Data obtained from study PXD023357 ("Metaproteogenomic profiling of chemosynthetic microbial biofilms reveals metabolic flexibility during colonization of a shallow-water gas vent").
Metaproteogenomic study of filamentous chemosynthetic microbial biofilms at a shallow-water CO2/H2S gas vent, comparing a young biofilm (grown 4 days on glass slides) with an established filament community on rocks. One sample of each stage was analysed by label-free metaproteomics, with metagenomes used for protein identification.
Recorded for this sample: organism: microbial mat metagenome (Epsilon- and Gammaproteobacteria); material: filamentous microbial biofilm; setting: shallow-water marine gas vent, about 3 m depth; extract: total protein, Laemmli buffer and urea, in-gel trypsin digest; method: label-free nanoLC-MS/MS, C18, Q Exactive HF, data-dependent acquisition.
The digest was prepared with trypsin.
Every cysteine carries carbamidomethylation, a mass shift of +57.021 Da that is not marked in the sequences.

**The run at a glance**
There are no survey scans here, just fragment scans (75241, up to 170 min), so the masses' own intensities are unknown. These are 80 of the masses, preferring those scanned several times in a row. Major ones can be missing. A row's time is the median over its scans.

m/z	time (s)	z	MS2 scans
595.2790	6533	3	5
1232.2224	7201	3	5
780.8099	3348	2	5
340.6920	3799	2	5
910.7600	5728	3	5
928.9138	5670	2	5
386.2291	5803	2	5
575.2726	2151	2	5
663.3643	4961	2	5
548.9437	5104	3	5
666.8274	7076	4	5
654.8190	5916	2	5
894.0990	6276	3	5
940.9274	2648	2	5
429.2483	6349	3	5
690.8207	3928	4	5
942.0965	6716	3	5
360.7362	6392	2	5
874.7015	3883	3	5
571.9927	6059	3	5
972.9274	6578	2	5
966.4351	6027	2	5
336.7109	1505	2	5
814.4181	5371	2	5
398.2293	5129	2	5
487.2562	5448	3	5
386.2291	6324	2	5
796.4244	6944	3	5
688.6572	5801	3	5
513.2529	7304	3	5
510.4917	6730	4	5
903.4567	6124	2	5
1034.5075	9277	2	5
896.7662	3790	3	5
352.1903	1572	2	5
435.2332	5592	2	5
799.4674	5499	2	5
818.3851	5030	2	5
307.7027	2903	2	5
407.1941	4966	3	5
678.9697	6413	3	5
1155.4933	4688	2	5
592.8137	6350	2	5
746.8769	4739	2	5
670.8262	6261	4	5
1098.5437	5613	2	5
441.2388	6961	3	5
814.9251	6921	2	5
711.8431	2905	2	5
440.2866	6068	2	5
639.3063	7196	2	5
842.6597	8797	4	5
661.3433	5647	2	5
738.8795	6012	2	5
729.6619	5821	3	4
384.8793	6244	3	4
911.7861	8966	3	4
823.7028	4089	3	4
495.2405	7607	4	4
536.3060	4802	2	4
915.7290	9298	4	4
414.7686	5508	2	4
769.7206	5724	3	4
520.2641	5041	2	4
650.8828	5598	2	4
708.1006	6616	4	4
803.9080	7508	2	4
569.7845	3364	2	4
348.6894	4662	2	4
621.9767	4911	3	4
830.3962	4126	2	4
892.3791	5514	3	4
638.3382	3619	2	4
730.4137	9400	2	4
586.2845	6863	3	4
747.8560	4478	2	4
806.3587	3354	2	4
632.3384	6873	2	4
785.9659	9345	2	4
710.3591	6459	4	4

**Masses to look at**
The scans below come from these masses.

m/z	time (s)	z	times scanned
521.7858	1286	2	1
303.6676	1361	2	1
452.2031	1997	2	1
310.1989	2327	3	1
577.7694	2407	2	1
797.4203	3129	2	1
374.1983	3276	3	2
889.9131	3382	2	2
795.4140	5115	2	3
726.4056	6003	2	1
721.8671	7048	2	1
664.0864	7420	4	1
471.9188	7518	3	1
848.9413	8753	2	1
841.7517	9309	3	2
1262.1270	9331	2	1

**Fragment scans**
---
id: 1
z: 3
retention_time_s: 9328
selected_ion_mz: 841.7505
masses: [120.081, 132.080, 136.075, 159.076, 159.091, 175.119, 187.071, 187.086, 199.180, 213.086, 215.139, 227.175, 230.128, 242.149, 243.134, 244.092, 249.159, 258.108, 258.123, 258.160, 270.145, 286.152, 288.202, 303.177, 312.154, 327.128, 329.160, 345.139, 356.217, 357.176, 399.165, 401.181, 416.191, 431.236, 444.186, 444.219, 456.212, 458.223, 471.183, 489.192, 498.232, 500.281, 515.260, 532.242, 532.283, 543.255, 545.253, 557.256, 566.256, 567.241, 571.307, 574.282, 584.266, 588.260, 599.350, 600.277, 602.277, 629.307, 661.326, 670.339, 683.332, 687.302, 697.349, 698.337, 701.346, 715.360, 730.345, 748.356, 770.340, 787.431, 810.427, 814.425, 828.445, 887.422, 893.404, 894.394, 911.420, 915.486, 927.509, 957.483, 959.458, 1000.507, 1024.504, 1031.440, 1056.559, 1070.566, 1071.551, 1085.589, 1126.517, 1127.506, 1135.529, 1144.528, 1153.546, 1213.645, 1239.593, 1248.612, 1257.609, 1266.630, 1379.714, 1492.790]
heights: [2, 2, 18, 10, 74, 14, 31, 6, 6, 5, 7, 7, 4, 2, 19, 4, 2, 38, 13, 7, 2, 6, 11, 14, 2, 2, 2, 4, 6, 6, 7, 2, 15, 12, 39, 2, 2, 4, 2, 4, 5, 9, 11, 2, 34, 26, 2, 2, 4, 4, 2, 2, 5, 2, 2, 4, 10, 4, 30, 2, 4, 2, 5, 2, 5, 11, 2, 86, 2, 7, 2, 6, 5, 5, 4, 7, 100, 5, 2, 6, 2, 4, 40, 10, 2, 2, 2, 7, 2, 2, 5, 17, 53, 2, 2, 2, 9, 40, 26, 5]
Peak identities: {"y1": 175.119, "y2": 303.177, "y3": 431.236, "y4": 532.283, "y5": 661.326, "y6": 748.356, "y7": 911.420, "y7 2+": 456.212, "y8": 1024.504, "y9": 1153.546, "y10": 1266.630, "y11": 1379.714, "b11": 1144.528, "b12": 1257.609, "y2-NH3": 286.152, "y4-NH3": 515.260, "y6-H2O": 730.345, "y7-H2O": 893.404, "y7-NH3": 894.394, "y9-H2O": 1135.529, "y10-H2O": 1248.612, "b11-H2O": 1126.517, "b11-NH3": 1127.506, "b12-H2O": 1239.593, "internal II-CO": 199.180, "internal IE-CO": 215.139, "internal II": 227.175, "internal AW-CO": 230.128, "internal IE": 243.134, "internal DQ": 244.092, "internal AW": 258.123, "internal TDQ-H2O": 327.128, "internal AAW": 329.160, "internal TDQ": 345.139, "internal IIE": 356.217, "imm Y": 136.075, "imm W": 159.091}
Call: EAAWVGSTDQVIIELYSETQQR, probability 70%; EAAWVGSTDQIVIELYSETQQR, probability 5%

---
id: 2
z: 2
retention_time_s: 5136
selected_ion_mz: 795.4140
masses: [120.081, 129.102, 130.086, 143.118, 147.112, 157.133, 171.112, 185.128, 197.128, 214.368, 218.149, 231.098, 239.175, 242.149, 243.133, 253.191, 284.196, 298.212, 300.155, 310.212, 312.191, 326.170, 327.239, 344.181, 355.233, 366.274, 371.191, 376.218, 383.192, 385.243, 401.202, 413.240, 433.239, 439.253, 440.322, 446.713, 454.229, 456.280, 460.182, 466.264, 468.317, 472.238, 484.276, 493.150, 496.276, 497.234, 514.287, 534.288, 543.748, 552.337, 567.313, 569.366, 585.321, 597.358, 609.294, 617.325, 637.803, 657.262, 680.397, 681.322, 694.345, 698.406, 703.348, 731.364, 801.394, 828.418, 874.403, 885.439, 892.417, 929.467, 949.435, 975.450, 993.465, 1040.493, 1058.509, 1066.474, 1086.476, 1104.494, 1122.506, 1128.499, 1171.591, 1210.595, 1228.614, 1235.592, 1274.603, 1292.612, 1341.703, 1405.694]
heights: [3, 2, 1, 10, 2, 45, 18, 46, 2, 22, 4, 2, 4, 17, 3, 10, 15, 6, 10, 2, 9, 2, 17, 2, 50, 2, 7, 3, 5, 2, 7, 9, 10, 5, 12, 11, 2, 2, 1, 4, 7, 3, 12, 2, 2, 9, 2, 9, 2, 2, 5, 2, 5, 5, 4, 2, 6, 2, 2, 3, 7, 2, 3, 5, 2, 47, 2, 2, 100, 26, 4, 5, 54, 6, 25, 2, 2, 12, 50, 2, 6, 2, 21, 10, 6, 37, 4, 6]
Peak identities: {"y1": 147.112, "y2": 218.149, "y4": 376.218, "y5": 433.239, "y6": 534.288, "y7": 681.322, "y9": 892.417, "y9 2+": 446.713, "y10": 993.465, "y10 2+": 497.234, "y11": 1122.506, "y12": 1235.592, "y13": 1292.612, "y14": 1405.694, "y14 2+": 703.348, "b2": 185.128, "b3": 298.212, "b4": 355.233, "b5": 468.317, "b6": 597.358, "b7": 698.406, "y1-H2O": 129.102, "y1-NH3": 130.086, "y7-CH4SO": 617.325, "y8-CH4SO": 731.364, "y9-CH4SO": 828.418, "y9-H2O": 874.403, "y10-CH4SO": 929.467, "y10-H2O": 975.450, "y11-CH4SO": 1058.509, "y11-H2O": 1104.494, "y12-CH4SO": 1171.591, "y12-H2O 2+": 609.294, "y13-CH4SO": 1228.614, "y13-H2O": 1274.603, "y13-H2O 2+": 637.803, "y14-CH4SO": 1341.703, "y14-H2O 2+": 694.345, "b7-H2O": 680.397, "a2": 157.133, "a4": 327.239, "a5": 440.322, "a6": 569.366, "internal IG-CO": 143.118, "internal IG": 171.112, "internal ET": 231.098, "internal LE": 243.133, "internal IIG": 284.196, "internal GLE": 300.155, "internal LET-H2O": 326.170, "internal LET": 344.181, "internal GLET": 401.202, "internal IGLE": 413.240, "internal TPNM(+15.99)": 460.182}
Call: AIIGLETPNM(+15.99)TGGTAK, probability 99%

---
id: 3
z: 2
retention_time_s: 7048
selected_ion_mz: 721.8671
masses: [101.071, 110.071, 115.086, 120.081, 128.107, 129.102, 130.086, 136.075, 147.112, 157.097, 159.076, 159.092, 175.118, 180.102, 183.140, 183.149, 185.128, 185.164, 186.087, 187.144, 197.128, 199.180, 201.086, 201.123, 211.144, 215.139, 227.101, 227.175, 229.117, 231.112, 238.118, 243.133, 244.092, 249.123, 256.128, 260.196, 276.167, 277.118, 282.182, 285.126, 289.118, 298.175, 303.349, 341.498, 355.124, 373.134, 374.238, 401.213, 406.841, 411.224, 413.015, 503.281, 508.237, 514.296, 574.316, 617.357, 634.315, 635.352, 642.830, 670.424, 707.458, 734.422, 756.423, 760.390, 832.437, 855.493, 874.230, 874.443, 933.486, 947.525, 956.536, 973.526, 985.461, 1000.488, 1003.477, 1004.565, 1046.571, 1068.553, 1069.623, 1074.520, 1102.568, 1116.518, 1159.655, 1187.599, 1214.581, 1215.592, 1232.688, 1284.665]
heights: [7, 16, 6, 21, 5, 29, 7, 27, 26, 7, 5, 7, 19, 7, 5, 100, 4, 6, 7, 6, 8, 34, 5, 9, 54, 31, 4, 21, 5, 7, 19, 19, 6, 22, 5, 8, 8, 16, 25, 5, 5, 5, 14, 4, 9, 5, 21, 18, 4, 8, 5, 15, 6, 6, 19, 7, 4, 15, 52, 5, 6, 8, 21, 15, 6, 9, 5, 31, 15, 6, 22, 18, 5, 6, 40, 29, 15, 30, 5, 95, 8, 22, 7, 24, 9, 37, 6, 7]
Peak identities: {"y1": 147.112, "y2": 260.196, "y3": 374.238, "y4": 503.281, "y5": 574.316, "y6": 760.390, "y7": 874.443, "y8": 1003.477, "y9": 1074.520, "y10": 1187.599, "y11": 1284.665, "y11 2+": 642.830, "b2": 159.076, "b3": 256.128, "y1-H2O": 129.102, "y1-NH3": 130.086, "y8-H2O": 985.461, "y11-NH3 2+": 634.315, "b3-H2O": 238.118, "internal PLA": 282.182, "internal SPL": 298.175, "internal PLAE": 411.224, "imm W": 159.092}
Call: ASPLAENWAENLK, probability 99%

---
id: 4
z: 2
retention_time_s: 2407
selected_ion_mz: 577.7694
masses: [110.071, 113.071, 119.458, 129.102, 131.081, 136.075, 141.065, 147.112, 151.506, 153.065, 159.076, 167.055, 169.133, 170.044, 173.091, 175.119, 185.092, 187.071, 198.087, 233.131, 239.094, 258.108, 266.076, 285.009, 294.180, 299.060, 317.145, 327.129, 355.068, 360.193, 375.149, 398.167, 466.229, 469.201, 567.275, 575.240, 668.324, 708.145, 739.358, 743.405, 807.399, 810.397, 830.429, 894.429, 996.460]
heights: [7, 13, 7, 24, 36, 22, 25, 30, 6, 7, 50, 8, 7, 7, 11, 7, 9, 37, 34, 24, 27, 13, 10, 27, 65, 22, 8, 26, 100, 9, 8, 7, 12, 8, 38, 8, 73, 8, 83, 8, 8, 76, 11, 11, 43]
Peak identities: {"y1": 147.112, "y2": 294.180, "y4": 466.229, "y5": 567.275, "y7": 739.358, "y8": 810.397, "y10": 996.460, "b2": 159.076, "y1-H2O": 129.102, "b2-H2O": 141.065, "b3-H2O": 198.087, "b4-H2O": 327.129, "b5-H2O": 398.167, "a2": 131.081, "internal AT": 173.091, "internal GE": 187.071, "internal GEA": 258.108}
Call: GTGEATATGDFK, probability 95%

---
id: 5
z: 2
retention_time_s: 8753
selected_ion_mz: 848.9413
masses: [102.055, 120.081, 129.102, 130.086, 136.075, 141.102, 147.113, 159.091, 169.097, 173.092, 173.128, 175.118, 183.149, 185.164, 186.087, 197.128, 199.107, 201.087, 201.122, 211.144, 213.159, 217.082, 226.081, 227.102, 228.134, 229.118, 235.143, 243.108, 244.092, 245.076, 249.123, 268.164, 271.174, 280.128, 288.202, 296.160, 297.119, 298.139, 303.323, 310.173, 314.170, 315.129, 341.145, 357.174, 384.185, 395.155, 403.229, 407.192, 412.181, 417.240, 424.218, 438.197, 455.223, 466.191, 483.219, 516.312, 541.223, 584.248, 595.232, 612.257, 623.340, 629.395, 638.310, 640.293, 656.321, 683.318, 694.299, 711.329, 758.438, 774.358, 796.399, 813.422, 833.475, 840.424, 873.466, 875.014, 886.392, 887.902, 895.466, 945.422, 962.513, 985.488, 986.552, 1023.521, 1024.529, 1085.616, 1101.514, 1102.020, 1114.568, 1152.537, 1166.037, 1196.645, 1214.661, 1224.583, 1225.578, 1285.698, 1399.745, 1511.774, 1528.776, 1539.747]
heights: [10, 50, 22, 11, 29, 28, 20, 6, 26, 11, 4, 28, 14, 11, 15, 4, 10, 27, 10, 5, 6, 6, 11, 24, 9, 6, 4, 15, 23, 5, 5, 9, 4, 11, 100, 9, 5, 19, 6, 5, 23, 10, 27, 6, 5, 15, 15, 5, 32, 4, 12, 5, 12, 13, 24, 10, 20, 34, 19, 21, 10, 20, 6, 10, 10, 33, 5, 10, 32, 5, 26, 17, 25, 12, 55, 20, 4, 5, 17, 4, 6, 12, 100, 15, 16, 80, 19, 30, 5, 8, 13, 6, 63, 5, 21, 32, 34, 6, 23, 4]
Peak identities: {"y1": 175.118, "y2": 288.202, "y3": 403.229, "y4": 516.312, "y5": 629.395, "y6": 758.438, "y7": 873.466, "y8": 986.552, "y9": 1085.616, "y10": 1214.661, "y11": 1285.698, "y12": 1399.745, "y13": 1528.776, "y14 2+": 813.422, "b2": 169.097, "b3": 298.139, "b4": 412.181, "b5": 483.219, "b6": 612.257, "b7": 711.329, "y2-NH3": 271.174, "y10-H2O": 1196.645, "b3-H2O": 280.128, "b4-NH3": 395.155, "b5-NH3": 466.191, "b6-NH3": 595.232, "b7-NH3": 694.299, "a2": 141.102, "a4": 384.185, "a5": 455.223, "p-NH3 2+": 840.424, "internal AE-CO": 173.092, "internal VI-CO": 185.164, "internal NA": 186.087, "internal PE-CO": 199.107, "internal AE": 201.087, "internal EV-CO": 201.122, "internal VI": 213.159, "internal DE-CO": 217.082, "internal EN-H2O": 226.081, "internal PE": 227.102, "internal EV": 229.118, "internal EN": 244.092, "internal DE": 245.076, "internal ENA-H2O": 297.119, "internal ENA": 315.129, "internal PEN": 341.145, "internal PENAE": 541.223, "internal PENAEV": 640.293, "imm E": 102.055}
Call: APENAEVIDELLDLR, probability 99%

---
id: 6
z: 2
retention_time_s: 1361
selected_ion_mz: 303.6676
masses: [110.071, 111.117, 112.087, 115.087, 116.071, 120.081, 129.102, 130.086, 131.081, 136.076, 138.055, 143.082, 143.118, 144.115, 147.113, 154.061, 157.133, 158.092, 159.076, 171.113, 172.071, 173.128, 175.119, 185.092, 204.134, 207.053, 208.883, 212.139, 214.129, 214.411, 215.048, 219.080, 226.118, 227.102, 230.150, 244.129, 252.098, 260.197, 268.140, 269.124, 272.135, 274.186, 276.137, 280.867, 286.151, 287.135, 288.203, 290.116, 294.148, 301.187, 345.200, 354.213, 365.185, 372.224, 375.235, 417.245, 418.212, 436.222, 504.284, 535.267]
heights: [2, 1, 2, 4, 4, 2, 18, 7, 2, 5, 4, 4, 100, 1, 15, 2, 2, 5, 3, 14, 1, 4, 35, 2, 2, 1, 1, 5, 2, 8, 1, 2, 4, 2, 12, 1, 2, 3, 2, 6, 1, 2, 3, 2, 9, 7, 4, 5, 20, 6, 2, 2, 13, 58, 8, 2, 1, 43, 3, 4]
Peak identities: nothing assigned
Call: no confident match

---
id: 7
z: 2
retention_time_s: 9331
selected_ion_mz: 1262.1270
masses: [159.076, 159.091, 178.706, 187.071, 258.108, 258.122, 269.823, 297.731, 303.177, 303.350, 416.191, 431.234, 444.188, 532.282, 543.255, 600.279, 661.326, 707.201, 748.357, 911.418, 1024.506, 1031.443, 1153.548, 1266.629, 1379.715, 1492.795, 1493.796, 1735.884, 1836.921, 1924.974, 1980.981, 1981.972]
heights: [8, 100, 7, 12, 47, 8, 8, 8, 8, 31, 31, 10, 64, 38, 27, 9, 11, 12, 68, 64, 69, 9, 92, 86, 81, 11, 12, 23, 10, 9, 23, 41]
Peak identities: {"y2": 303.177, "y3": 431.234, "y4": 532.282, "y5": 661.326, "y6": 748.357, "y7": 911.418, "y8": 1024.506, "y9": 1153.548, "y10": 1266.629, "internal AW": 258.122, "imm W": 159.091}
Call: EAAWVGSTDQIVIELYSETQQR, probability 85%

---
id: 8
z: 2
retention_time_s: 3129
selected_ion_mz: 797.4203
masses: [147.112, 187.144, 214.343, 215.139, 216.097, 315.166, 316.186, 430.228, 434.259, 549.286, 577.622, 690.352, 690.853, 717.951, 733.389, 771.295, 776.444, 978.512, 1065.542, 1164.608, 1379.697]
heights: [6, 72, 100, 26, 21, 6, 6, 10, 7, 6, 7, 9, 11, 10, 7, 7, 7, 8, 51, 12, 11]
Peak identities: nothing assigned
Call: no peptide assigned

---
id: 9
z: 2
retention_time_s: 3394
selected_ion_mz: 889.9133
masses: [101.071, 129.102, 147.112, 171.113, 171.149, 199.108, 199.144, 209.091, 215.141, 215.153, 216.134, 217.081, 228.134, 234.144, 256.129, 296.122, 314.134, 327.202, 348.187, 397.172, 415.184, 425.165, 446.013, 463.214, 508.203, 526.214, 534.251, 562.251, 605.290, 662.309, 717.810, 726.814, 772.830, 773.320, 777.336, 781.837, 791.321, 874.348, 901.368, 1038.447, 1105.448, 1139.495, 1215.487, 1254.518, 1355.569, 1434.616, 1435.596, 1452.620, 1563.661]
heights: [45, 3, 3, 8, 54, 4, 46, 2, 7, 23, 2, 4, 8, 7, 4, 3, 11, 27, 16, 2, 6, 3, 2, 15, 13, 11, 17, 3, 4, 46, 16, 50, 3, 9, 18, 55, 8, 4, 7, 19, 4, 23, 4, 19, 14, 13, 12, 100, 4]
Peak identities: nothing assigned
Call: not identified

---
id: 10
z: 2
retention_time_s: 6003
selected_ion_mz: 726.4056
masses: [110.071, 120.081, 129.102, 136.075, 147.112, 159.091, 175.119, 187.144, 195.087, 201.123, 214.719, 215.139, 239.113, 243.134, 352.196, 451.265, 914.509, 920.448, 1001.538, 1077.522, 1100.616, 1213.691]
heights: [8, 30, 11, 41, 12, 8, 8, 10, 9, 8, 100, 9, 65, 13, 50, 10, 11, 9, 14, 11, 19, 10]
Peak identities: nothing assigned
Call: no reliable match

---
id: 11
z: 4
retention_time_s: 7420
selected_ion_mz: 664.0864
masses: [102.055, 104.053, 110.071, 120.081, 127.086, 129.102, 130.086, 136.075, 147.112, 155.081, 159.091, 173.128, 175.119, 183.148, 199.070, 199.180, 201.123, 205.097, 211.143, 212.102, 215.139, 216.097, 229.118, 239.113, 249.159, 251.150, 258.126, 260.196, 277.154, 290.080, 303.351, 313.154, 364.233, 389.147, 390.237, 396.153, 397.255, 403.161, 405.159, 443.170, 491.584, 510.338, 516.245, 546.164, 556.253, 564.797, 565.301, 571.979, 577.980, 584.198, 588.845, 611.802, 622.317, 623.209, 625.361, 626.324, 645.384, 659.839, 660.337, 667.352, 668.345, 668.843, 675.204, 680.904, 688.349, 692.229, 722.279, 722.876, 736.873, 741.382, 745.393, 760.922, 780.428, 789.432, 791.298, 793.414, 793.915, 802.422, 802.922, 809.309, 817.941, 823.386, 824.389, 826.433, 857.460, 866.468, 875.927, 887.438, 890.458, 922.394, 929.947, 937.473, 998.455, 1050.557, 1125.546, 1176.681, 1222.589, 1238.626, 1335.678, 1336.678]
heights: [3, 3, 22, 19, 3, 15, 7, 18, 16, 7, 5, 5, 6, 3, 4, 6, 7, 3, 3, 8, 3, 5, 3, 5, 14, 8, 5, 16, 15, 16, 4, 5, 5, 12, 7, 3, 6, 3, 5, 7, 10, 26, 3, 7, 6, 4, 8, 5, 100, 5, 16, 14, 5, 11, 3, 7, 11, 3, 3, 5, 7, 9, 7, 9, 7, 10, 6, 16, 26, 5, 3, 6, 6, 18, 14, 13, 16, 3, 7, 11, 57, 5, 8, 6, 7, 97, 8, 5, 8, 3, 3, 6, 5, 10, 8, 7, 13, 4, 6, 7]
Peak identities: {"y1": 147.112, "y2": 260.196, "y3": 397.255, "y4": 510.338, "y5": 625.361, "y10": 1176.681, "y10 2+": 588.845, "y11 2+": 645.384, "y12 2+": 680.904, "y13 2+": 760.922, "y14 2+": 789.432, "y15 2+": 817.941, "y16 2+": 866.468, "y16 3+": 577.980, "b2": 205.097, "b5": 623.209, "b6": 722.279, "b7": 809.309, "b8": 922.394, "y1-H2O": 129.102, "y1-NH3": 130.086, "y14-H2O 2+": 780.428, "y16-H2O 2+": 857.460, "b7-H2O": 791.298, "internal PG-CO": 127.086, "internal PG": 155.081, "internal SL-CO": 173.128, "internal LP-CO": 183.148, "internal SL": 201.123, "internal LP": 211.143, "internal PGG": 212.102, "internal EV": 229.118, "internal LH": 251.150, "internal EC": 290.080, "internal LHL": 364.233, "internal CEV": 389.147, "internal PGGCA": 443.170, "internal PGGCAI": 556.253, "imm E": 102.055, "imm H": 110.071, "imm F": 120.081}
Call: FGECEVSLPGGCAIGQRPIDLHLK, probability 99%

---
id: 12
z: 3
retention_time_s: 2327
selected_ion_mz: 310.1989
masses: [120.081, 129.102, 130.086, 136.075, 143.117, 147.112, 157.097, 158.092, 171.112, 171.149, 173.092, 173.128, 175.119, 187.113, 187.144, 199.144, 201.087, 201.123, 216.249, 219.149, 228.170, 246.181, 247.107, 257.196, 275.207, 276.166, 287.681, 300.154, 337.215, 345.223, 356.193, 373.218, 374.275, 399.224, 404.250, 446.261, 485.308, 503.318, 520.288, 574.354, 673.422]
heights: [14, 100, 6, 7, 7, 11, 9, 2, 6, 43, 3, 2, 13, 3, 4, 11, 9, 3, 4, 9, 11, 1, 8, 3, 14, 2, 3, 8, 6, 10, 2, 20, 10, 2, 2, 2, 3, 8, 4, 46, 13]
Peak identities: {"y1": 147.112, "y2": 275.207, "y3": 374.275, "y4": 503.318, "y5": 574.354, "y5 2+": 287.681, "y6": 673.422, "y6 2+": 337.215, "b2": 157.097, "y1-NH3": 130.086, "y2-H2O": 257.196, "y4-H2O": 485.308, "a2": 129.102, "a3": 228.170, "internal VA-CO": 143.117, "internal VA": 171.112, "internal VV-CO": 171.149, "internal AE-CO": 173.092, "internal VV": 199.144, "internal AE": 201.087, "internal VAE": 300.154, "internal VVAE": 399.224}
Call: GVVVAEVKK, probability 99%

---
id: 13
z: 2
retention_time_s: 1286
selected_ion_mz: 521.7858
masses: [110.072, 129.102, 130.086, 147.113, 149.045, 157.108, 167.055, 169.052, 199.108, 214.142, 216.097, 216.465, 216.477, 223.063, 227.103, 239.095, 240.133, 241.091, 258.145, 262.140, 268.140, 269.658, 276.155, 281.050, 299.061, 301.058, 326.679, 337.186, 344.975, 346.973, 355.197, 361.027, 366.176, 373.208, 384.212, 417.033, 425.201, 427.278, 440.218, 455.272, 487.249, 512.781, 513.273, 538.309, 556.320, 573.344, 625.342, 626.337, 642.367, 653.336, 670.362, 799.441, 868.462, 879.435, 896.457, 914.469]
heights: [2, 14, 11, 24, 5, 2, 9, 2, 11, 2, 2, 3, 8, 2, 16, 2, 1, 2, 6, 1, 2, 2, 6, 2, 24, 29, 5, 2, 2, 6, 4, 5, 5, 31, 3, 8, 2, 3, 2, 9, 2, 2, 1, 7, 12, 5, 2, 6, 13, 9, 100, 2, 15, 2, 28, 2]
Peak identities: {"y1": 147.113, "y2": 276.155, "y3": 373.208, "y4": 487.249, "b4": 455.272, "b5": 556.320, "b6": 670.362, "b7 2+": 384.212, "b8": 896.457, "y1-H2O": 129.102, "y1-NH3": 130.086, "y2-H2O": 258.145, "y3-H2O": 355.197, "b2-NH3": 268.140, "b5-H2O": 538.309, "b5-H2O 2+": 269.658, "b6-NH3": 653.336, "b6-H2O 2+": 326.679, "b8-NH3": 879.435, "b8-NH3 2+": 440.218, "a4": 427.278, "a6": 642.367, "a8": 868.462, "p-H2O 2+": 512.781, "p-NH3 2+": 513.273, "internal PE-CO": 199.108, "internal TN": 216.097, "internal PE": 227.103}
Call: RQAVTNPEK, probability 99%

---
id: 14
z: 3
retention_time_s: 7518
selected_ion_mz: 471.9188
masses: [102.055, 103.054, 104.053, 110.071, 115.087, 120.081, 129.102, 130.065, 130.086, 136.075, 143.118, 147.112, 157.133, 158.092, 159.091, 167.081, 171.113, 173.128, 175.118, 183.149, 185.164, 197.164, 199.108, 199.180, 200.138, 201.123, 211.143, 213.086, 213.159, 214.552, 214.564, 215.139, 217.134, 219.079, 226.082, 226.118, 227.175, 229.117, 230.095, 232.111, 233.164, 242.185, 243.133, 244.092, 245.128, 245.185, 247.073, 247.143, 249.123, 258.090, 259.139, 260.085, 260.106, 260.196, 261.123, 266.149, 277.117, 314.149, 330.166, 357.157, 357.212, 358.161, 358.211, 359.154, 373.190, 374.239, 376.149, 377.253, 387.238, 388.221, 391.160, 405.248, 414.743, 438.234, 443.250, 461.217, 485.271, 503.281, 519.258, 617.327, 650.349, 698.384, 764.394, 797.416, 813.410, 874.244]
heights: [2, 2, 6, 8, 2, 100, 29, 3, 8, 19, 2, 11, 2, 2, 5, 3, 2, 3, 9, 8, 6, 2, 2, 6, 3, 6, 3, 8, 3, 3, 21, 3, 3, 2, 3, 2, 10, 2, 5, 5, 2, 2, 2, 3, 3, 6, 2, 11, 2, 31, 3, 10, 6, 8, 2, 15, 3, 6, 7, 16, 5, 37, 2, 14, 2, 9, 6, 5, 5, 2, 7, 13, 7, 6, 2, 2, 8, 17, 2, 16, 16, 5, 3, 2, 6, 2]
Peak identities: {"y1": 147.112, "y2": 260.196, "y3": 374.239, "y4": 503.281, "y5": 650.349, "y6": 797.416, "b2": 242.185, "b3": 405.248, "b5": 617.327, "b6": 764.394, "y1-H2O": 129.102, "y1-NH3": 130.086, "y3-NH3": 357.212, "b3-H2O": 387.238, "b3-NH3": 388.221, "b4-NH3": 485.271, "a3": 377.253, "internal YPD": 376.149, "internal FEN": 391.160, "imm E": 102.055, "imm F": 120.081, "imm Y": 136.075}
Call: KIYPDFFENLK, probability 99%

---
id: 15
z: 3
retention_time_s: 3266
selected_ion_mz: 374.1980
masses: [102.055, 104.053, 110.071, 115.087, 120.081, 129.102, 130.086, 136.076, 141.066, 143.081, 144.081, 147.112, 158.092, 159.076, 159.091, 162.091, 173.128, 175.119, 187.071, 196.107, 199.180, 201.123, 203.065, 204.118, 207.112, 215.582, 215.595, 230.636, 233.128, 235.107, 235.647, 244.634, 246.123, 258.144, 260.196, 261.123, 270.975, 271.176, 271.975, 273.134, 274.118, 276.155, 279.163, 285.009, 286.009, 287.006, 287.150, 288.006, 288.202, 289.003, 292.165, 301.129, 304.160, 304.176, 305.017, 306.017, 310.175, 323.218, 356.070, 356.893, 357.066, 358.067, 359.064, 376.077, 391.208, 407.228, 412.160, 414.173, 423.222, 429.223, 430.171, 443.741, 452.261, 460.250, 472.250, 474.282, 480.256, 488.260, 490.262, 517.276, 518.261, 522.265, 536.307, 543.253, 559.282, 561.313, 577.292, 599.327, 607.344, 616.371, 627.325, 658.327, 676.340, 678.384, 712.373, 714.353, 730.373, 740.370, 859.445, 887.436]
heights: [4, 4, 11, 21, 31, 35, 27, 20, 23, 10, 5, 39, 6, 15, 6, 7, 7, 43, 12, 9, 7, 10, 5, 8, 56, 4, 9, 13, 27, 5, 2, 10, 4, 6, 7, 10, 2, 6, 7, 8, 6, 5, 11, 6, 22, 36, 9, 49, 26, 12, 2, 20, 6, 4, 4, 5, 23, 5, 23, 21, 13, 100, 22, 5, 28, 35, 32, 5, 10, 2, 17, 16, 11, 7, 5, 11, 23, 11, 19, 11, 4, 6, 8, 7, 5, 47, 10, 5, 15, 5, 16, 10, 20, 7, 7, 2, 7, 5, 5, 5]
Peak identities: nothing assigned
Call: no reliable match

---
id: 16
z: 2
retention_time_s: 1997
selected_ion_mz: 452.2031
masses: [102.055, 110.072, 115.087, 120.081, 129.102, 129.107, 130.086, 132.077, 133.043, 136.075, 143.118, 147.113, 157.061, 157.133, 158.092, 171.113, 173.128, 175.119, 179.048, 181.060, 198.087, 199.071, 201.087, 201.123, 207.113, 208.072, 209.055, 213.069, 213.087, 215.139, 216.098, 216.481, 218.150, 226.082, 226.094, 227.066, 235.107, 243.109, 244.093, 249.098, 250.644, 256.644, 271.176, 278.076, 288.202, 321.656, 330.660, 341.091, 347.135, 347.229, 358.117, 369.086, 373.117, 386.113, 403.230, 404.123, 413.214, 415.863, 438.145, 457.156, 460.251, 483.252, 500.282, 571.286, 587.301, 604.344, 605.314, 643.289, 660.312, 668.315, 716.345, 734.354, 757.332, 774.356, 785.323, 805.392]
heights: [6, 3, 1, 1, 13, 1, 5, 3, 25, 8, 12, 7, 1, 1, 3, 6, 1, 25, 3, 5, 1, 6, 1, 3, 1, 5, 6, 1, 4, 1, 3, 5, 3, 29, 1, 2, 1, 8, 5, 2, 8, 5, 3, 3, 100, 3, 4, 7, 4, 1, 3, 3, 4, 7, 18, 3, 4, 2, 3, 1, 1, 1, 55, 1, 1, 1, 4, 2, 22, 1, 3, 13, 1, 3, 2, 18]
Peak identities: {"y1": 175.119, "y2": 288.202, "y3": 403.230, "y4": 500.282, "y4 2+": 250.644, "y5": 660.312, "y5 2+": 330.660, "y6": 774.356, "b2": 244.093, "b3": 404.123, "y1-NH3": 158.092, "y2-NH3": 271.176, "y4-NH3": 483.252, "y5-NH3": 643.289, "y5-H2O 2+": 321.656, "y6-NH3": 757.332, "b2-H2O": 226.082, "b2-NH3": 227.066, "b3-H2O": 386.113, "a1": 102.055, "a2": 216.098, "internal PD": 213.087, "internal CPD": 373.117, "imm C(cam)": 133.043}
Call: ENCPDIR, probability 99%

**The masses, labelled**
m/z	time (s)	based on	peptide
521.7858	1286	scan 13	RQAVTNPEK
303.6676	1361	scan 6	not assigned
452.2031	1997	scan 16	ENCPDIR
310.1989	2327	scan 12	GVVVAEVKK
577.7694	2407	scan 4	GTGEATATGDFK
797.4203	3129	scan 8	not assigned
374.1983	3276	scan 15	not assigned
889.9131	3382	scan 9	not assigned
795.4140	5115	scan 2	AIIGLETPNM(+15.99)TGGTAK
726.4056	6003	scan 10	not assigned
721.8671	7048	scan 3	ASPLAENWAENLK
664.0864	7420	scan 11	FGECEVSLPGGCAIGQRPIDLHLK
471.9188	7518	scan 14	KIYPDFFENLK
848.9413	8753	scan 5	APENAEVIDELLDLR
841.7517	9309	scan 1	EAAWVGSTDQVIIELYSETQQR (uncertain)
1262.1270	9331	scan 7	EAAWVGSTDQIVIELYSETQQR